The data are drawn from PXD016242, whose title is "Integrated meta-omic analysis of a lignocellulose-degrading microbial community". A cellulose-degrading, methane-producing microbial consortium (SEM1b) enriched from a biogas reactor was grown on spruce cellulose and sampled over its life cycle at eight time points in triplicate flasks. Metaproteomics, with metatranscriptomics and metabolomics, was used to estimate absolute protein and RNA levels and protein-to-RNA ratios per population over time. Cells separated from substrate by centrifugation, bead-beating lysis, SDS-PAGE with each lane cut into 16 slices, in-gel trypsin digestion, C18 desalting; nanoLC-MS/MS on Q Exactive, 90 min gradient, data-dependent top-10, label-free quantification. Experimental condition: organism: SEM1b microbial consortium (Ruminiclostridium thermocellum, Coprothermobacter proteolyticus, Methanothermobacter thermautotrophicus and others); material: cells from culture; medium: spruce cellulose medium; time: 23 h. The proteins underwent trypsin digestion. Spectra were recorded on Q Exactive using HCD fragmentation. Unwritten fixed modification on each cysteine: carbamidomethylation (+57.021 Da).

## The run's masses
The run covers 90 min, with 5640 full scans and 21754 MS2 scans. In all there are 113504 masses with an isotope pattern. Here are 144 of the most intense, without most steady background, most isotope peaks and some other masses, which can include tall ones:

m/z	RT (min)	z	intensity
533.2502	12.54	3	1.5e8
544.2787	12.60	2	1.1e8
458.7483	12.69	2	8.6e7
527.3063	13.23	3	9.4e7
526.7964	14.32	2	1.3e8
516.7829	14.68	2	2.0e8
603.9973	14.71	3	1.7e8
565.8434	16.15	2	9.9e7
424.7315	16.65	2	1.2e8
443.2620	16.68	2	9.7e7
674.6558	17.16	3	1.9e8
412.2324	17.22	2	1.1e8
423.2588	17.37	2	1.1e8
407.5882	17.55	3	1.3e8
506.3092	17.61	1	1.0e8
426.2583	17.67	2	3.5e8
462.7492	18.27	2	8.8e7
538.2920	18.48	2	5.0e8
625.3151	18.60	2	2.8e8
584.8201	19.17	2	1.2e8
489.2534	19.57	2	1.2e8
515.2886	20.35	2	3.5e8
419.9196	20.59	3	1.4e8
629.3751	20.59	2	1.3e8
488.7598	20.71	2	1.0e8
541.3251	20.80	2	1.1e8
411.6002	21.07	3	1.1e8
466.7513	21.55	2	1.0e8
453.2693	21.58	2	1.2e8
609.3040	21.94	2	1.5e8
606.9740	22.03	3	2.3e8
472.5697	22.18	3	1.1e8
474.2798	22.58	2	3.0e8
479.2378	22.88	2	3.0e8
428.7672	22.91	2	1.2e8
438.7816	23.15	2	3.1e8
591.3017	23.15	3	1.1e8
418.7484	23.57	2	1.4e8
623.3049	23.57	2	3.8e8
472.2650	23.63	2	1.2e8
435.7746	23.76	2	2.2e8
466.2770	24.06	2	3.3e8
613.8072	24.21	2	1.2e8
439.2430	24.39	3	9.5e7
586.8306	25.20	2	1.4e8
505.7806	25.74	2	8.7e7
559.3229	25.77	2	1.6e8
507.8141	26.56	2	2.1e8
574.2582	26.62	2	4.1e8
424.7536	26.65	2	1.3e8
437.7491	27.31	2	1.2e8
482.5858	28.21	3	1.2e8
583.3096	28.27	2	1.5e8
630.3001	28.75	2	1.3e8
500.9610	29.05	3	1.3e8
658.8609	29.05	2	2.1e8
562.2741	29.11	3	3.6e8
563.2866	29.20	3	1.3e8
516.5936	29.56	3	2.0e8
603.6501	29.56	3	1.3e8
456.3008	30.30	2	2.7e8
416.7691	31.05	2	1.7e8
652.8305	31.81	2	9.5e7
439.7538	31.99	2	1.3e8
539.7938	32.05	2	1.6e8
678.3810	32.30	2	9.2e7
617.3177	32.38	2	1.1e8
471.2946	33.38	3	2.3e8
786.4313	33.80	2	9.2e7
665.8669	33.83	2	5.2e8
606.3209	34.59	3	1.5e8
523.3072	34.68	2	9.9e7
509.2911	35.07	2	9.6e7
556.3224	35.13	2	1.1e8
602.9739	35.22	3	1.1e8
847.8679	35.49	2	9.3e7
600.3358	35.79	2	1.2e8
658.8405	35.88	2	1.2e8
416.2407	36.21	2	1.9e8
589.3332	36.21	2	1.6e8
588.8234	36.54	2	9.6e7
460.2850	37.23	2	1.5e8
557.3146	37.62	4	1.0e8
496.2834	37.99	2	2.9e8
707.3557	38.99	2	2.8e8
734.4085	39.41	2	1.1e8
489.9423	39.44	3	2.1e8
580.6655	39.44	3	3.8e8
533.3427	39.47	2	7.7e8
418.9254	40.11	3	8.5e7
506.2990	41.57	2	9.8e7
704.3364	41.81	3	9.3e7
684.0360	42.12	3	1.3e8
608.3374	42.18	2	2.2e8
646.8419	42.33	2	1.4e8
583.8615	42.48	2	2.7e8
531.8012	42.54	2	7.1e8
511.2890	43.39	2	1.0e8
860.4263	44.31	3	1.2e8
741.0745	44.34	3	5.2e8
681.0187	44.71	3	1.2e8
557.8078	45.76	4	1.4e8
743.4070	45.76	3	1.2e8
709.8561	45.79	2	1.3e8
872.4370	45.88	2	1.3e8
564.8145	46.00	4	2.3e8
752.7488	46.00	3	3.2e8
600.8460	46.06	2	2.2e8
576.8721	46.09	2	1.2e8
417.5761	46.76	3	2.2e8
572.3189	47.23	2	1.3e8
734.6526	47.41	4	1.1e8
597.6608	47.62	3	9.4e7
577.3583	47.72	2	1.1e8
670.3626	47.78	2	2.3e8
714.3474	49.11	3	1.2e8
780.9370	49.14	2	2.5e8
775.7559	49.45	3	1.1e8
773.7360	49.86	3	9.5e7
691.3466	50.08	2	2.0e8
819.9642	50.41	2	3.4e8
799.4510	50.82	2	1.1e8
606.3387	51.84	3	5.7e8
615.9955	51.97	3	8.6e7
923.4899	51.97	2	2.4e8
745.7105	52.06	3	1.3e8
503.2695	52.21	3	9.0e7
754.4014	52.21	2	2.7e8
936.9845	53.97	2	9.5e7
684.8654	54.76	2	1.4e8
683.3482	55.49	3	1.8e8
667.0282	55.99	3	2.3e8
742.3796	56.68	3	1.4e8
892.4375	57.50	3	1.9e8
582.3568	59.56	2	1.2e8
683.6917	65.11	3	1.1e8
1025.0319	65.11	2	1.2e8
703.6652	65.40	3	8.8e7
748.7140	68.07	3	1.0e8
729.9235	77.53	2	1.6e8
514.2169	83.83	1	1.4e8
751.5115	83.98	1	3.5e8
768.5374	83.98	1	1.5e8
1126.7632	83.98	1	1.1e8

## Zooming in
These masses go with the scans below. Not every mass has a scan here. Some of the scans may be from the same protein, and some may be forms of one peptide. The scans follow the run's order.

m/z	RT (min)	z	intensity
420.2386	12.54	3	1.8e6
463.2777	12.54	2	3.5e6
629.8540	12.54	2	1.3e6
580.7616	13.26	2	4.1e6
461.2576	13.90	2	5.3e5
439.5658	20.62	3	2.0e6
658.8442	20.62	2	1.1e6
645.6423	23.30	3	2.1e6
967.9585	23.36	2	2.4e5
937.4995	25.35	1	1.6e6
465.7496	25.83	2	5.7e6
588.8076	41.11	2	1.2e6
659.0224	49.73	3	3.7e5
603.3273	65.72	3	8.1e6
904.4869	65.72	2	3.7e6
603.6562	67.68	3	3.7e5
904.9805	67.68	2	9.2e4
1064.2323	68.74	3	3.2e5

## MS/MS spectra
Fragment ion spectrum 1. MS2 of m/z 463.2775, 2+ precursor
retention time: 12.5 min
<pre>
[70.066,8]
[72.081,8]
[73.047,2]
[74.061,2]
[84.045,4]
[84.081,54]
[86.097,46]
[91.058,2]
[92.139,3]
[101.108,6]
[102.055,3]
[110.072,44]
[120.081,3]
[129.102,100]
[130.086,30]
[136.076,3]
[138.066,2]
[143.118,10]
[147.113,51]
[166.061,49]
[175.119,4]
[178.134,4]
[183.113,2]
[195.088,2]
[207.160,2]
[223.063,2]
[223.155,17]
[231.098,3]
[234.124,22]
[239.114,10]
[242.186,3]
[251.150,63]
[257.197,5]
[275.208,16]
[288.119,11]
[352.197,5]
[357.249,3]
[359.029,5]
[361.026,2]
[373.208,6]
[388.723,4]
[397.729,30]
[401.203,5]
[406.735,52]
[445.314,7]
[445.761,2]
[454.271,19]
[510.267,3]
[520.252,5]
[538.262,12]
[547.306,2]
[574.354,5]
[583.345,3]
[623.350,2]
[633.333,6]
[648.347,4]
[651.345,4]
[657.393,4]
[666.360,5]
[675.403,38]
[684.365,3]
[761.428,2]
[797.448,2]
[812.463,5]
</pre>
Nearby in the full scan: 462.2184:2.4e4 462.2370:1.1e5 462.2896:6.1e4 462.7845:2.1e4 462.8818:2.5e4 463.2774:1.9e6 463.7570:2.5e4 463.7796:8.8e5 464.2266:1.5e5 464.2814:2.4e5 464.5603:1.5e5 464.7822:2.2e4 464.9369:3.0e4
What each peak is: 129.102 -> y1-H2O | 251.150 -> b2 | 84.081 -> imm K-NH3 | 406.735 -> y7++ | 147.113 -> y1 | 86.097 -> imm L/I | 110.072 -> imm H | 675.403 -> y6 | 130.086 -> y1-NH3 | 397.729 -> y7-H2O++ | 454.271 -> parent-H2O++ | 223.155 -> a2 | 275.208 -> y2 | 538.262 -> b5 | 288.119 -> TEG internal | 239.114 -> HT internal | 445.314 -> y4 | 633.333 -> b6-H2O | 101.108 -> imm K | 352.197 -> b3 | 812.463 -> y7 | 401.203 -> TEGI internal | 257.197 -> y2-H2O | 520.252 -> b5-H2O | 574.354 -> y5 | 651.345 -> b6 | 84.045 -> imm E-H2O | 657.393 -> y6-H2O | 510.267 -> a5 | 231.098 -> TE internal | 242.186 -> IK internal | 102.055 -> imm E | 623.350 -> a6 | 74.061 -> imm T | 761.428 -> b7-H2O
Match: IHTEGIKK, 99%
Protein: Homoserine dehydrogenase (Cthe_1376, A3DF79, Acetivibrio thermocellus)

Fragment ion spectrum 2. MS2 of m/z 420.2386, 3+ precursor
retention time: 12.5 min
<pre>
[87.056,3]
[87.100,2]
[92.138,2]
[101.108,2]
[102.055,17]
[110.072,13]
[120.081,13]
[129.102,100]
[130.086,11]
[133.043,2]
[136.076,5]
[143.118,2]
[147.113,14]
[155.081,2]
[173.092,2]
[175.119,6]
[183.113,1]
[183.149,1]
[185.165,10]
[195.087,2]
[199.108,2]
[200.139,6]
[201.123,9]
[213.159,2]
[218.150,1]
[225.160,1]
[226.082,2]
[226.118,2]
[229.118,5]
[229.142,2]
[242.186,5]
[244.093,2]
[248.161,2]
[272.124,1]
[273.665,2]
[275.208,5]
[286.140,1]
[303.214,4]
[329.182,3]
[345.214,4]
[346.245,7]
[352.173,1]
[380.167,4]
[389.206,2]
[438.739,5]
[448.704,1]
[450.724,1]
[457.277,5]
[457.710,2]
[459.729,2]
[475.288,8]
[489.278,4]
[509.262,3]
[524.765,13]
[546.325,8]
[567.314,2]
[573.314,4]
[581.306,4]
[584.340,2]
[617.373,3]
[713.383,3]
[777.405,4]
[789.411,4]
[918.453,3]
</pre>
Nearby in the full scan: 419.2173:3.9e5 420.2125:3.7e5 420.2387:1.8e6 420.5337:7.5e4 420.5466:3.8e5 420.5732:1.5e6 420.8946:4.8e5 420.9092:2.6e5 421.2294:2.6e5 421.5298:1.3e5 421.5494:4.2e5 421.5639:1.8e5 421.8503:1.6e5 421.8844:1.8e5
What each peak is: 129.102 -> y1-H2O | 102.055 -> imm E | 147.113 -> y1 | 130.086 -> y1-NH3 | 475.288 -> y4 | 546.325 -> y5 | 346.245 -> y3 | 457.277 -> y4-H2O | 242.186 -> b2 | 275.208 -> y2 | 789.411 -> y7 | 573.314 -> y10++ | 918.453 -> y8 | 329.182 -> y6-H2O++ | 713.383 -> b6 | 509.262 -> y9++ | 87.056 -> imm N | 101.108 -> imm K | 229.142 -> y4-H2O++ | 584.340 -> b5 | 273.665 -> y5++ | 459.729 -> y8++ | 567.314 -> b5-NH3 | 225.160 -> b2-NH3 | 272.124 -> AEA internal | 450.724 -> y8-H2O++
Match: LKVENEAEAKK, 99%
Protein: Homoserine dehydrogenase (Cthe_1376, A3DF79, Acetivibrio thermocellus)

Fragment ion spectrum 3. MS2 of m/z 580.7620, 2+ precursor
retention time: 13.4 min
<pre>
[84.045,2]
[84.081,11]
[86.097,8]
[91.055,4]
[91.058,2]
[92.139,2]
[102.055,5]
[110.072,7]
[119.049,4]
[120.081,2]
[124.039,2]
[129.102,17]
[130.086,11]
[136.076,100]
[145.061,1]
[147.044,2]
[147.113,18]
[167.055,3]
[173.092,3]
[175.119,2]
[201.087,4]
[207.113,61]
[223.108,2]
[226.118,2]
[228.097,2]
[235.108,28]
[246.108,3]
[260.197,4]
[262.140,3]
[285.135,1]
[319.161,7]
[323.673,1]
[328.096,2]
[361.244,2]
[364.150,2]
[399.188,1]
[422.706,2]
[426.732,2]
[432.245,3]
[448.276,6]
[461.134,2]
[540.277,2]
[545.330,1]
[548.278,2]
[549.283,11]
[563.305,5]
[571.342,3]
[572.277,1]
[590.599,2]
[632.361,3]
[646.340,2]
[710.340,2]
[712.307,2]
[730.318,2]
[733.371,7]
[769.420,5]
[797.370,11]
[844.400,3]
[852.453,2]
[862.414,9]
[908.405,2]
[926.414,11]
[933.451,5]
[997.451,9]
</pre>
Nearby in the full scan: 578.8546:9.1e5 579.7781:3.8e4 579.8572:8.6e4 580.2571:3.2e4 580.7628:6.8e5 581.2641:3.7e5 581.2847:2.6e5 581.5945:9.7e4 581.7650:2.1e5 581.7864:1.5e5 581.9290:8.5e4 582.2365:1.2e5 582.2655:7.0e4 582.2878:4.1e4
What each peak is: 136.076 -> imm Y | 207.113 -> a2 | 235.108 -> b2 | 147.113 -> y1 | 129.102 -> y1-H2O | 926.414 -> y8 | 797.370 -> y7 | 84.081 -> imm K-NH3 | 130.086 -> y1-NH3 | 862.414 -> y8-CH4SO | 997.451 -> y9 | 86.097 -> imm L/I | 733.371 -> y7-CH4SO | 448.276 -> y4 | 933.451 -> y9-CH4SO | 563.305 -> y5 | 102.055 -> imm E | 201.087 -> AE internal | 260.197 -> y2 | 173.092 -> AE-CO internal | 361.244 -> y3 | 908.405 -> y8-H2O | 710.340 -> y6 | 364.150 -> b3 | 84.045 -> imm E-H2O | 646.340 -> y6-CH4SO | 399.188 -> y7++
Match: YAESM(+15.99)DSTIK, 99%
Protein: Homoserine dehydrogenase (Cthe_1376, A3DF79, Acetivibrio thermocellus)

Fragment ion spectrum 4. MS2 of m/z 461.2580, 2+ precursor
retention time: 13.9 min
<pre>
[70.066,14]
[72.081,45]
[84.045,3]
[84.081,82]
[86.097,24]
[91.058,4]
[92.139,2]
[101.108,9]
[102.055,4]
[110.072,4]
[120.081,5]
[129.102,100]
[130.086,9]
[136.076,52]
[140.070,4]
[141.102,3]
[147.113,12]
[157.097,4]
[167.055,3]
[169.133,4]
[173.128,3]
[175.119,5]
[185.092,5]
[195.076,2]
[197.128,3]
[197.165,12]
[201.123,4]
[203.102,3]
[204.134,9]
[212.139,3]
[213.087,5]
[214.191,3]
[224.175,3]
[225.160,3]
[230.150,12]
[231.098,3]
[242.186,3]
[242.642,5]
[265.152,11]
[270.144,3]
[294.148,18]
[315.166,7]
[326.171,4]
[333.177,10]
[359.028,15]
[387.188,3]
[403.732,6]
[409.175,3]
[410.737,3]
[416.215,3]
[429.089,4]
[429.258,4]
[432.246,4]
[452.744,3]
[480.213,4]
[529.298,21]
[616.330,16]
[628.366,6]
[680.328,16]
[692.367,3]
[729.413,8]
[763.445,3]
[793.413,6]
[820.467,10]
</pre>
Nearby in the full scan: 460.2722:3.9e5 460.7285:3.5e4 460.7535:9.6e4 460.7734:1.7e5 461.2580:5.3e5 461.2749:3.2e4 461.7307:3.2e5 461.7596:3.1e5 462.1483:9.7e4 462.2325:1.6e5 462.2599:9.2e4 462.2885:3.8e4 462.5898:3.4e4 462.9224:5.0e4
What each peak is: 129.102 -> y1-H2O | 84.081 -> imm K-NH3 | 86.097 -> imm L/I | 529.298 -> y5-CH4SO | 294.148 -> y2 | 616.330 -> y6-CH4SO | 680.328 -> y6 | 147.113 -> y1 | 230.150 -> y2-CH4SO | 101.108 -> a1 | 130.086 -> y1-NH3 | 729.413 -> y7-CH4SO | 793.413 -> y7 | 628.366 -> b6 | 429.258 -> parent-CH4SO++ | 480.213 -> y4 | 224.175 -> b2-H2O | 242.186 -> b2 | 214.191 -> a2 | 409.175 -> y3 | 225.160 -> b2-NH3 | 416.215 -> y4-CH4SO | 452.744 -> parent-NH3++
Match: KISLADM(+15.99)K, 99%
Protein: Homoserine dehydrogenase (Cthe_1376, A3DF79, Acetivibrio thermocellus)

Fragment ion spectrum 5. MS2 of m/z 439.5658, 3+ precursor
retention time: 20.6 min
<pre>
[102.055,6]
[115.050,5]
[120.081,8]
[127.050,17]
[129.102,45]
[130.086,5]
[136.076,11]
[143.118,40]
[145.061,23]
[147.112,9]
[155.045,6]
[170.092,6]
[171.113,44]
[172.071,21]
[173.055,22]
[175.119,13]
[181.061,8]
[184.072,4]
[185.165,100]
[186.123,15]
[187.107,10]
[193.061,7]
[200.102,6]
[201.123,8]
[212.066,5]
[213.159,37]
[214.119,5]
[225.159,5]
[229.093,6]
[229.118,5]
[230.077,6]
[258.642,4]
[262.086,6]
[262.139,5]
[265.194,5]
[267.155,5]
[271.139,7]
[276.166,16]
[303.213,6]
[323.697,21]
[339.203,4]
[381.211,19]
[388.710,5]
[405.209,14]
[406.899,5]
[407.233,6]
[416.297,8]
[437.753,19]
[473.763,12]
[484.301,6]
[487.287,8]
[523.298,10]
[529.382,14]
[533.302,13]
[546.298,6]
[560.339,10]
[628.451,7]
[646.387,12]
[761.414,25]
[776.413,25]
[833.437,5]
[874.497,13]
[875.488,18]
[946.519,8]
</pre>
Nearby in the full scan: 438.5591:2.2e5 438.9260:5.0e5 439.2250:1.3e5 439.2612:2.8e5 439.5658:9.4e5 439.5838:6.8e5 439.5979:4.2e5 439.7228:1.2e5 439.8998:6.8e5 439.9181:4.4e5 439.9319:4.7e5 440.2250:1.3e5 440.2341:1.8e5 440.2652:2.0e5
What each peak is: 761.414 -> y6 | 145.061 -> a2 | 173.055 -> b2 | 323.697 -> y5++ | 381.211 -> y6++ | 437.753 -> y7++ | 276.166 -> y2 | 405.209 -> y3 | 175.119 -> y1 | 533.302 -> y4 | 874.497 -> y7 | 646.387 -> y5 | 487.287 -> y8++ | 271.139 -> GNV internal | 155.045 -> b2-H2O | 230.077 -> b3 | 229.093 -> GGN internal | 102.055 -> imm E | 267.155 -> y4++ | 212.066 -> b3-H2O | 258.642 -> y4-NH3++
Match: DGGNVIDLKETR, 99%
Protein: Homoserine dehydrogenase (Cthe_1376, A3DF79, Acetivibrio thermocellus)

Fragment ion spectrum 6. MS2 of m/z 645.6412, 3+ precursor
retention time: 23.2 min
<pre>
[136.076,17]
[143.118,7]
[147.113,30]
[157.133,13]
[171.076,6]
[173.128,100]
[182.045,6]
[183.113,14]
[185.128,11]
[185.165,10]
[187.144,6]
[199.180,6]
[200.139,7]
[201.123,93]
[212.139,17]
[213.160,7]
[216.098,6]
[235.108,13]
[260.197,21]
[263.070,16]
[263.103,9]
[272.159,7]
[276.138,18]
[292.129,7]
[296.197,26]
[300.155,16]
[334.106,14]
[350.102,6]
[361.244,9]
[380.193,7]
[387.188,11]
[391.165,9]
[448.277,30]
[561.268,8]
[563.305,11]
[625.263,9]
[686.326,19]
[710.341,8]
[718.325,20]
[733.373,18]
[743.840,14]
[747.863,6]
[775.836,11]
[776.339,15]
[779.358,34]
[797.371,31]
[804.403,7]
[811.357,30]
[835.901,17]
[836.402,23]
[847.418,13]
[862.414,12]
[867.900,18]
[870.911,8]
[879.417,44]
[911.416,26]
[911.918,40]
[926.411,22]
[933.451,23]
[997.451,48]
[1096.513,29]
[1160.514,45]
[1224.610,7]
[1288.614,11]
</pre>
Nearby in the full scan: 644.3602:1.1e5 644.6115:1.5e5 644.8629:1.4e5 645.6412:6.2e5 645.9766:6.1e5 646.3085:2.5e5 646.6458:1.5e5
Compared with scan 3, this peptide measures about 774.39 Da heavier. Shared peaks include scan 3's y2, y3, y4, y5, y6, y7, y8 and y9.
What each peak is: 173.128 -> a2 | 201.123 -> b2 | 997.451 -> y9 | 1160.514 -> y10 | 879.417 -> y16-CH4SO++ | 911.918 -> y16++ M+1 | 779.358 -> y7-H2O | 797.371 -> y7 | 147.113 -> y1 | 448.277 -> y4 | 811.357 -> y14++ | 1096.513 -> y10-CH4SO | 911.416 -> y16++ | 296.197 -> b3-H2O | 933.451 -> y9-CH4SO | 836.402 -> y15-CH4SO++ M+1 | 926.411 -> y8 | 260.197 -> y2 | 718.325 -> y12++ | 686.326 -> y12-CH4SO++ | 867.900 -> y15++ | 733.373 -> y7-CH4SO | 276.138 -> M(+15.99)K internal | 835.901 -> y15-CH4SO++ | 136.076 -> imm Y | 263.070 -> DM(+15.99) internal | 300.155 -> LAD internal | 776.339 -> y13++ M+1 | 183.113 -> b2-H2O | 743.840 -> y13-CH4SO++ | 334.106 -> ADM(+15.99) internal | 235.108 -> YA internal | 157.133 -> LA-CO internal | 862.414 -> y8-CH4SO | 775.836 -> y13++ | 185.128 -> LA internal | 1288.614 -> y11 | 563.305 -> y5 | 387.188 -> SLAD internal | 361.244 -> y3 | 391.165 -> DM(+15.99)K internal | 710.341 -> y6 | 561.268 -> b10-NH3++ | 272.159 -> SLA internal | 1224.610 -> y11-CH4SO | 350.102 -> SM(+15.99)D internal
Match: ISLADM(+15.99)KYAESM(+15.99)DSTIK, 99%
Protein: Homoserine dehydrogenase (Cthe_1376, A3DF79, Acetivibrio thermocellus)

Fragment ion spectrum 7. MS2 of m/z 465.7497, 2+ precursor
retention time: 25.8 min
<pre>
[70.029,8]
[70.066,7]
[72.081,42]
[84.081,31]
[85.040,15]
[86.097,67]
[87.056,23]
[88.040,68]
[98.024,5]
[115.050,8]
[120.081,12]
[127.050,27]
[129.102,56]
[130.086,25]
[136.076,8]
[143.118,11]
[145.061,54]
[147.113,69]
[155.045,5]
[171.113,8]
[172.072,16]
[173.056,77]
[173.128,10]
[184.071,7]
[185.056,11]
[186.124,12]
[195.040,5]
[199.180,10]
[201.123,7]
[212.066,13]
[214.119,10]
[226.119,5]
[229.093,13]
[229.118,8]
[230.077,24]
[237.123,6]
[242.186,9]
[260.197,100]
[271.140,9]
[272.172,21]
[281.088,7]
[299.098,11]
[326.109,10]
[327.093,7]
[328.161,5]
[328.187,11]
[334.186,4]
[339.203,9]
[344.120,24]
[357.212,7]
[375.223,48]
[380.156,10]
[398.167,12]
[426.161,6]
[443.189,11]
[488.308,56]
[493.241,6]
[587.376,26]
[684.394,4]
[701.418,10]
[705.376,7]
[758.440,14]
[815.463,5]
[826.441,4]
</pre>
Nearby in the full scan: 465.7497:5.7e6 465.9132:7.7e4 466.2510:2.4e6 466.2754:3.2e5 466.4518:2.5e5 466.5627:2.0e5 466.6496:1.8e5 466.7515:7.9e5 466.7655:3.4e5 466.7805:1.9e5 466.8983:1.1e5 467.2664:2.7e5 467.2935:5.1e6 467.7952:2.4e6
Against scan 5, this peptide measures about 386.19 Da lighter. Shared peaks include scan 5's b2 and b3. Shifted by that mass: that scan's y4 to 147.113 (y1 here), y5 to 260.197 (y2 here), y6 to 375.223 (y3 here), y7 to 488.308 (y4 here).
What each peak is: 260.197 -> y2 | 173.056 -> b2 | 147.113 -> y1 | 88.040 -> a1 | 86.097 -> imm L/I | 488.308 -> y4 | 129.102 -> y1-H2O | 145.061 -> a2 | 375.223 -> y3 | 72.081 -> imm V | 84.081 -> imm K-NH3 | 587.376 -> y5 | 130.086 -> y1-NH3 | 344.120 -> b4 | 230.077 -> b3 | 87.056 -> imm N | 172.072 -> GN internal | 758.440 -> y7 | 212.066 -> b3-H2O | 229.093 -> GGN internal | 186.124 -> NV-CO internal | 328.187 -> VID internal | 443.189 -> b5 | 701.418 -> y6 | 214.119 -> NV internal | 326.109 -> b4-H2O | 271.140 -> GNV internal | 242.186 -> y2-H2O | 115.050 -> GG internal | 229.118 -> ID internal | 327.093 -> b4-NH3 | 201.123 -> ID-CO internal | 357.212 -> y3-H2O | 426.161 -> b5-NH3 | 328.161 -> GGNV internal | 815.463 -> y8 | 155.045 -> b2-H2O | 684.394 -> y6-NH3
Match: DGGNVIDLK, 99%
Protein: Homoserine dehydrogenase (Cthe_1376, A3DF79, Acetivibrio thermocellus)

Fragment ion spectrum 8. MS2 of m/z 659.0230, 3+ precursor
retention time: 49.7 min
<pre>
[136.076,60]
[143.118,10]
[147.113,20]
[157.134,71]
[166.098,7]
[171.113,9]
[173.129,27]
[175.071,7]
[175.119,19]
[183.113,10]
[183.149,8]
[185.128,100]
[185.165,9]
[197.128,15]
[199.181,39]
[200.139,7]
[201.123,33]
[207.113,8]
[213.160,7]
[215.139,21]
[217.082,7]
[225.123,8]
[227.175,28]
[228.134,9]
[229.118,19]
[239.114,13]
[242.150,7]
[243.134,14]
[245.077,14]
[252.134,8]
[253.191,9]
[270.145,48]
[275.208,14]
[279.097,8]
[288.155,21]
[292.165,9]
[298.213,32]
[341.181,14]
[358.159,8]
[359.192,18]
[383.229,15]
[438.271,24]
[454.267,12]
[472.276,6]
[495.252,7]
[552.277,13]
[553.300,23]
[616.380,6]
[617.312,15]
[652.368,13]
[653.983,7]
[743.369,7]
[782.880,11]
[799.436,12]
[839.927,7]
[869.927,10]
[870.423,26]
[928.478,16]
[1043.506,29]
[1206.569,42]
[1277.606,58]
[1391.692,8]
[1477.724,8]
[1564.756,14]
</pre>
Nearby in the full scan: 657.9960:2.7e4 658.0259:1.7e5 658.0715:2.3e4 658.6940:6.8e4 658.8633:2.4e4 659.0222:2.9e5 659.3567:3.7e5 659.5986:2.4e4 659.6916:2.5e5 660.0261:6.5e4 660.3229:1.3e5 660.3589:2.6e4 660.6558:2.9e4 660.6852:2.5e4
What each peak is: 185.128 -> b2 | 157.134 -> a2 | 136.076 -> imm Y | 1277.606 -> y10 | 270.145 -> LSS-H2O internal | 1206.569 -> y9 | 199.181 -> IL-CO internal | 201.123 -> LS internal | 298.213 -> b3 | 1043.506 -> y8 | 227.175 -> IL internal | 173.129 -> LS-CO internal | 438.271 -> y3 | 553.300 -> y4 | 288.155 -> LSS internal | 147.113 -> y1 | 359.192 -> SSIA internal | 928.478 -> y7 | 245.077 -> N(+0.98)E internal | 1564.756 -> y13 | 275.208 -> y2 | 652.368 -> y5 | 799.436 -> y6 | 782.880 -> y13++ | 183.113 -> LS-H2O internal | 292.165 -> YK internal | 279.097 -> YN(+0.98) internal | 1477.724 -> y12 | 175.071 -> SS internal | 217.082 -> N(+0.98)E-CO internal
Match: IAILSSIAYN(+0.98)EFVDYKK, 99%
Protein: Homoserine dehydrogenase (Cthe_1376, A3DF79, Acetivibrio thermocellus)

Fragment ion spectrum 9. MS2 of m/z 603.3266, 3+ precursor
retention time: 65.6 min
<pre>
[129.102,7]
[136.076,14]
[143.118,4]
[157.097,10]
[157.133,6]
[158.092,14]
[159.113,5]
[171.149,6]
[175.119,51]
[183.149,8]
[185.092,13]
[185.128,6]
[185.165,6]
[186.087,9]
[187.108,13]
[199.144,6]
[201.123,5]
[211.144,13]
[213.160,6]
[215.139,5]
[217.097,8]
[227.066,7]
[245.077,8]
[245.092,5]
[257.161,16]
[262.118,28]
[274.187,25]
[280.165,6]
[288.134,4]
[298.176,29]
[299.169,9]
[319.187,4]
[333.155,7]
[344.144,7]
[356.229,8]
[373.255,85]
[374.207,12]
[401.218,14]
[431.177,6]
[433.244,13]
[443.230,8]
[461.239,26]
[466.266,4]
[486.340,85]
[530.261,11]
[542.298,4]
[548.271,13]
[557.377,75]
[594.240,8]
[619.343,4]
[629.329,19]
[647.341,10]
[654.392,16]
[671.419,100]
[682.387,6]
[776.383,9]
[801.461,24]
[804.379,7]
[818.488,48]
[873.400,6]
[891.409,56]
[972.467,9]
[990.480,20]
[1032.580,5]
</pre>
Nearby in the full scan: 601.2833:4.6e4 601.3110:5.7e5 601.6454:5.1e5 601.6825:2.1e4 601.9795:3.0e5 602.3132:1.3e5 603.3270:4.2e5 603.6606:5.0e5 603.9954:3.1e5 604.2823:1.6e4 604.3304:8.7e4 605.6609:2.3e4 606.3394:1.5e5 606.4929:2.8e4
What each peak is: 671.419 -> y6 | 373.255 -> y3 | 486.340 -> y4 | 557.377 -> y5 | 891.409 -> b8 | 175.119 -> y1 | 818.488 -> y7 | 298.176 -> b3 | 262.118 -> FN internal | 461.239 -> b4 | 274.187 -> y2 | 801.461 -> y7-NH3 | 990.480 -> b9 | 629.329 -> b6-H2O | 654.392 -> y6-NH3 | 257.161 -> y2-NH3 | 158.092 -> y1-NH3 | 136.076 -> imm Y | 433.244 -> a4 | 185.092 -> b2 | 211.144 -> PL internal | 187.108 -> SV internal | 548.271 -> b5 | 374.207 -> PLY internal | 530.261 -> b5-H2O | 647.341 -> b6 | 157.097 -> a2 | 186.087 -> NA internal | 972.467 -> b9-H2O | 299.169 -> NAI internal | 776.383 -> b7 | 356.229 -> y3-NH3 | 245.077 -> ED internal | 183.149 -> PL-CO internal | 443.230 -> b4-H2O | 344.144 -> VED internal | 227.066 -> ED-H2O internal | 333.155 -> FNA internal | 280.165 -> b3-H2O | 185.165 -> IV-CO internal | 199.144 -> VV internal | 157.133 -> AI-CO internal | 171.149 -> VV-CO internal | 873.400 -> b8-H2O | 185.128 -> AI internal | 213.160 -> IV internal | 431.177 -> SVED internal | 159.113 -> SV-CO internal | 1032.580 -> y9 | 619.343 -> a6
Match: SPLYSVEDVFNAIVVR, 99%
Protein: Homoserine dehydrogenase (Cthe_1376, A3DF79, Acetivibrio thermocellus)

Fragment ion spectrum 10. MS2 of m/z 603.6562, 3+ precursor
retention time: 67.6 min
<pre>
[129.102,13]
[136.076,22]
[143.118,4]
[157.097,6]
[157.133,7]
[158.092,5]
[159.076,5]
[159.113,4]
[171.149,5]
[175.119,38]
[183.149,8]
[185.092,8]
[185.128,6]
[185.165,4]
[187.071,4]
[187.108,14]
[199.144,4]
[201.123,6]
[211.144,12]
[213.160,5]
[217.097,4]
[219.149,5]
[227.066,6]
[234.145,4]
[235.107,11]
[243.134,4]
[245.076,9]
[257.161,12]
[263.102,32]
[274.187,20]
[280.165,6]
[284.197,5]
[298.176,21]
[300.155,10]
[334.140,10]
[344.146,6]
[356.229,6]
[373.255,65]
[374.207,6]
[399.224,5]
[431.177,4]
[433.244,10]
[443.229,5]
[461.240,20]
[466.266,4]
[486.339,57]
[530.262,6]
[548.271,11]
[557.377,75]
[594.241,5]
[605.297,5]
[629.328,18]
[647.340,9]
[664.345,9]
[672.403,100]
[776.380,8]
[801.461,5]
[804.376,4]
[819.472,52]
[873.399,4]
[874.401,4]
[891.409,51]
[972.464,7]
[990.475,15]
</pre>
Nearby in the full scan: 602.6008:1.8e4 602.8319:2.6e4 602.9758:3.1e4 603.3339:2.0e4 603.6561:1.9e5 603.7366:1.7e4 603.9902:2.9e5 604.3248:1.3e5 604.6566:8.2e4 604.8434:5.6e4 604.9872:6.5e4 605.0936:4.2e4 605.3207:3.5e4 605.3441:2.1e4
Relative to scan 9, the neutral mass is about 0.99 Da heavier. Recurring here: scan 9's b7, b8, b9, y1, y2, y3, y4 and y5. Moved by the same mass: scan 9's y6 to 672.403, y7 to 819.472.
What each peak is: 672.403 -> y6 | 557.377 -> y5 | 373.255 -> y3 | 486.339 -> y4 | 819.472 -> y7 | 891.409 -> b8 | 175.119 -> y1 | 263.102 -> FN(+0.98) internal | 136.076 -> imm Y | 298.176 -> b3 | 274.187 -> y2 | 461.240 -> b4 | 629.328 -> b6-H2O | 990.475 -> b9 | 187.108 -> SV internal | 211.144 -> PL internal | 257.161 -> y2-NH3 | 235.107 -> FN(+0.98)-CO internal | 548.271 -> b5 | 300.155 -> N(+0.98)AI internal | 433.244 -> a4 | 334.140 -> FN(+0.98)A internal | 647.340 -> b6 | 245.076 -> ED internal | 776.380 -> b7 | 183.149 -> PL-CO internal | 185.092 -> b2 | 972.464 -> b9-H2O | 157.133 -> AI-CO internal | 530.262 -> b5-H2O | 374.207 -> PLY internal | 356.229 -> y3-NH3 | 280.165 -> b3-H2O | 227.066 -> ED-H2O internal | 185.128 -> AI internal | 344.146 -> VED internal | 157.097 -> a2 | 171.149 -> VV-CO internal | 443.229 -> b4-H2O | 159.076 -> N(+0.98)A-CO internal | 399.224 -> N(+0.98)AIV internal | 213.160 -> IV internal | 158.092 -> y1-NH3 | 284.197 -> AIV internal | 185.165 -> IV-CO internal | 187.071 -> N(+0.98)A internal | 199.144 -> VV internal | 431.177 -> SVED internal | 874.401 -> b8-H2O M+1 | 873.399 -> b8-H2O | 159.113 -> SV-CO internal
Match: SPLYSVEDVFN(+0.98)AIVVR, 99%
Protein: Homoserine dehydrogenase (Cthe_1376, A3DF79, Acetivibrio thermocellus)

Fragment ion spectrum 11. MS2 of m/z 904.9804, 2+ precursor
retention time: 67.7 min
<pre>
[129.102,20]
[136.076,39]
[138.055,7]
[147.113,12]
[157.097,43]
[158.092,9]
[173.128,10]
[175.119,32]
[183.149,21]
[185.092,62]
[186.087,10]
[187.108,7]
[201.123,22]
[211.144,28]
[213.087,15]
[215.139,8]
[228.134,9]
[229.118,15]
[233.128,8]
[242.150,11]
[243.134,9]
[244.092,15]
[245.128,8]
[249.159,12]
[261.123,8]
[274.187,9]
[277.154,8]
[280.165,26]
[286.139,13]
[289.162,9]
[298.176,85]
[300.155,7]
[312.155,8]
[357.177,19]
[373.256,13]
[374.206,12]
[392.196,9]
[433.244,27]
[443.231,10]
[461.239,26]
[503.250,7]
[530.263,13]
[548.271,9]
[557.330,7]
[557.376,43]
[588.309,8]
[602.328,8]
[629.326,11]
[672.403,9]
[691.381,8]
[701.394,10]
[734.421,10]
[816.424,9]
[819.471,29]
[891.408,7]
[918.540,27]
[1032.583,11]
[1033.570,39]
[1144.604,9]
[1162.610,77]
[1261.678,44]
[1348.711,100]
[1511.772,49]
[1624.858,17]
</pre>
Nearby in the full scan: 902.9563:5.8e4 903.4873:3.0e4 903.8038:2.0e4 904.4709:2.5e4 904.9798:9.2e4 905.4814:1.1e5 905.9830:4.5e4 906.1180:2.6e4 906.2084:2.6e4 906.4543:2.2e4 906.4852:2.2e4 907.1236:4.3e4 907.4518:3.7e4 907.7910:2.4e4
Same neutral mass as scan 10, in a different charge state and at about the same time. Shared peaks include scan 10's b5, b8, y1, y2, y3, y5, y6 and y7.
What each peak is: 1348.711 -> y12 | 298.176 -> b3 | 1162.610 -> y10 | 185.092 -> b2 | 1511.772 -> y13 | 1261.678 -> y11 | 557.376 -> y5 | 157.097 -> a2 | 136.076 -> imm Y | 1033.570 -> y9 | 175.119 -> y1 | 819.471 -> y7 | 211.144 -> PL internal | 918.540 -> y8 | 433.244 -> a4 | 461.239 -> b4 | 280.165 -> b3-H2O | 201.123 -> VE-CO internal | 183.149 -> PL-CO internal | 1624.858 -> y14 | 229.118 -> VE internal | 530.263 -> b5-H2O | 373.256 -> y3 | 374.206 -> PLY internal | 249.159 -> LY-CO internal | 629.326 -> b6-H2O | 443.231 -> b4-H2O | 548.271 -> b5 | 274.187 -> y2 | 1144.604 -> y10-H2O | 158.092 -> y1-NH3 | 672.403 -> y6 | 277.154 -> LY internal | 300.155 -> N(+0.98)AI internal | 187.108 -> SV internal | 891.408 -> b8
Match: SPLYSVEDVFN(+0.98)AIVVR, 99%
Protein: Homoserine dehydrogenase (Cthe_1376, A3DF79, Acetivibrio thermocellus)

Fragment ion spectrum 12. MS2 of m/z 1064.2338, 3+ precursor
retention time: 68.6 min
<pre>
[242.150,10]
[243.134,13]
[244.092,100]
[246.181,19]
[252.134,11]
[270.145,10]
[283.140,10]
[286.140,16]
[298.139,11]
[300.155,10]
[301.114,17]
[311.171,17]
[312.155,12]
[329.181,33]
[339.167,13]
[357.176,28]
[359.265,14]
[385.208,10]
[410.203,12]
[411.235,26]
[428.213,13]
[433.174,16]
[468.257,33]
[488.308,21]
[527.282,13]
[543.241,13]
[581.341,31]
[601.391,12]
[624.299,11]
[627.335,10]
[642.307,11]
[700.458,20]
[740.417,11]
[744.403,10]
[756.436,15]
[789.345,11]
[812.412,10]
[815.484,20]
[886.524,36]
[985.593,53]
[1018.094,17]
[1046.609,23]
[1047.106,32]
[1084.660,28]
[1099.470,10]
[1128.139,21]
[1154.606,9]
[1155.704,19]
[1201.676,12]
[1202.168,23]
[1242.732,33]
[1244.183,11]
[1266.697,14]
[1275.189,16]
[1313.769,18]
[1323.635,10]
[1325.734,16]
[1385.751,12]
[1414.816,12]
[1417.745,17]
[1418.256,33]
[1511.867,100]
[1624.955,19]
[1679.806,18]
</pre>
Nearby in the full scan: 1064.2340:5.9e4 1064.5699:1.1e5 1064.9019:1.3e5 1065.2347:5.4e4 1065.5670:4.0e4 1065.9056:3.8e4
What each peak is: 1511.867 -> y15 | 244.092 -> b3 | 985.593 -> y9 | 886.524 -> y8 | 1418.256 -> y28++ M+1 | 329.181 -> a4 | 1242.732 -> y12 | 1047.106 -> y22++ M+1 | 1084.660 -> y10 | 357.176 -> b4 | 411.235 -> PGAGK internal | 1202.168 -> y24++ M+1 | 1046.609 -> y22++ | 488.308 -> y4 | 1128.139 -> y23++ | 700.458 -> y6 | 815.484 -> y7 | 1155.704 -> y11 | 1624.955 -> y16 | 246.181 -> y2 | 1313.769 -> y13 | 1679.806 -> b17 | 1018.094 -> y21++ | 1417.745 -> y28++ | 433.174 -> GEVM(+15.99) internal | 286.140 -> GEV internal | 1275.189 -> y25++ | 756.436 -> y15++ | 359.265 -> y3 | 543.241 -> b6 | 527.282 -> PTASAV internal | 339.167 -> b4-H2O | 243.134 -> IE internal | 428.213 -> PTASA internal | 1201.676 -> y24++ | 1385.751 -> y28-CH4SO++ | 1414.816 -> y14 | 601.391 -> y5 | 642.307 -> b7 | 252.134 -> PTA-H2O internal | 789.345 -> b8 | 624.299 -> b7-H2O | 270.145 -> PTA internal | 385.208 -> VVAD internal | 1099.470 -> b10 | 283.140 -> GPGA internal | 300.155 -> DAI internal | 242.150 -> AIG internal
Match: GDAIGEVM(+15.99)FYGPGAGKLPTASAVVADVIEIVK, 99%
Protein: Homoserine dehydrogenase (Cthe_1376, A3DF79, Acetivibrio thermocellus)

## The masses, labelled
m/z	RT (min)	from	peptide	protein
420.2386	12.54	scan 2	LKVENEAEAKK	Homoserine dehydrogenase (A3DF79)
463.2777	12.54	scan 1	IHTEGIKK	Homoserine dehydrogenase (A3DF79)
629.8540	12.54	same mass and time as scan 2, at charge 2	LKVENEAEAKK	Homoserine dehydrogenase (A3DF79)
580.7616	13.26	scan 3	YAESM(+15.99)DSTIK	Homoserine dehydrogenase (A3DF79)
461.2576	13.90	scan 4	KISLADM(+15.99)K	Homoserine dehydrogenase (A3DF79)
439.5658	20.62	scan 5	DGGNVIDLKETR	Homoserine dehydrogenase (A3DF79)
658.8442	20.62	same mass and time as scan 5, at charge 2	DGGNVIDLKETR	Homoserine dehydrogenase (A3DF79)
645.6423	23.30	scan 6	ISLADM(+15.99)KYAESM(+15.99)DSTIK	Homoserine dehydrogenase (A3DF79)
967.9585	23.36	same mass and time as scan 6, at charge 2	ISLADM(+15.99)KYAESM(+15.99)DSTIK	Homoserine dehydrogenase (A3DF79)
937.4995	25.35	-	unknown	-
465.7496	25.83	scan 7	DGGNVIDLK	Homoserine dehydrogenase (A3DF79)
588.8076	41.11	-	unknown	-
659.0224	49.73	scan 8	IAILSSIAYN(+0.98)EFVDYKK	Homoserine dehydrogenase (A3DF79)
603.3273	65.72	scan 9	SPLYSVEDVFNAIVVR	Homoserine dehydrogenase (A3DF79)
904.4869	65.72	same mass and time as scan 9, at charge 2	SPLYSVEDVFNAIVVR	Homoserine dehydrogenase (A3DF79)
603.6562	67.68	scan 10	SPLYSVEDVFN(+0.98)AIVVR	Homoserine dehydrogenase (A3DF79)
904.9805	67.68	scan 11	SPLYSVEDVFN(+0.98)AIVVR	Homoserine dehydrogenase (A3DF79)
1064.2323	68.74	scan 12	GDAIGEVM(+15.99)FYGPGAGKLPTASAVVADVIEIVK	Homoserine dehydrogenase (A3DF79)

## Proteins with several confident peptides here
- Scans 1, 2, 3, 4, 5, 6, 7, 8, 9, 10, 11 and 12: 10 peptides of Homoserine dehydrogenase (Cthe_1376, A3DF79, Acetivibrio thermocellus). These scans cover residues 201-242, 267-314, 328-339 and 346-356 of its 415 residues.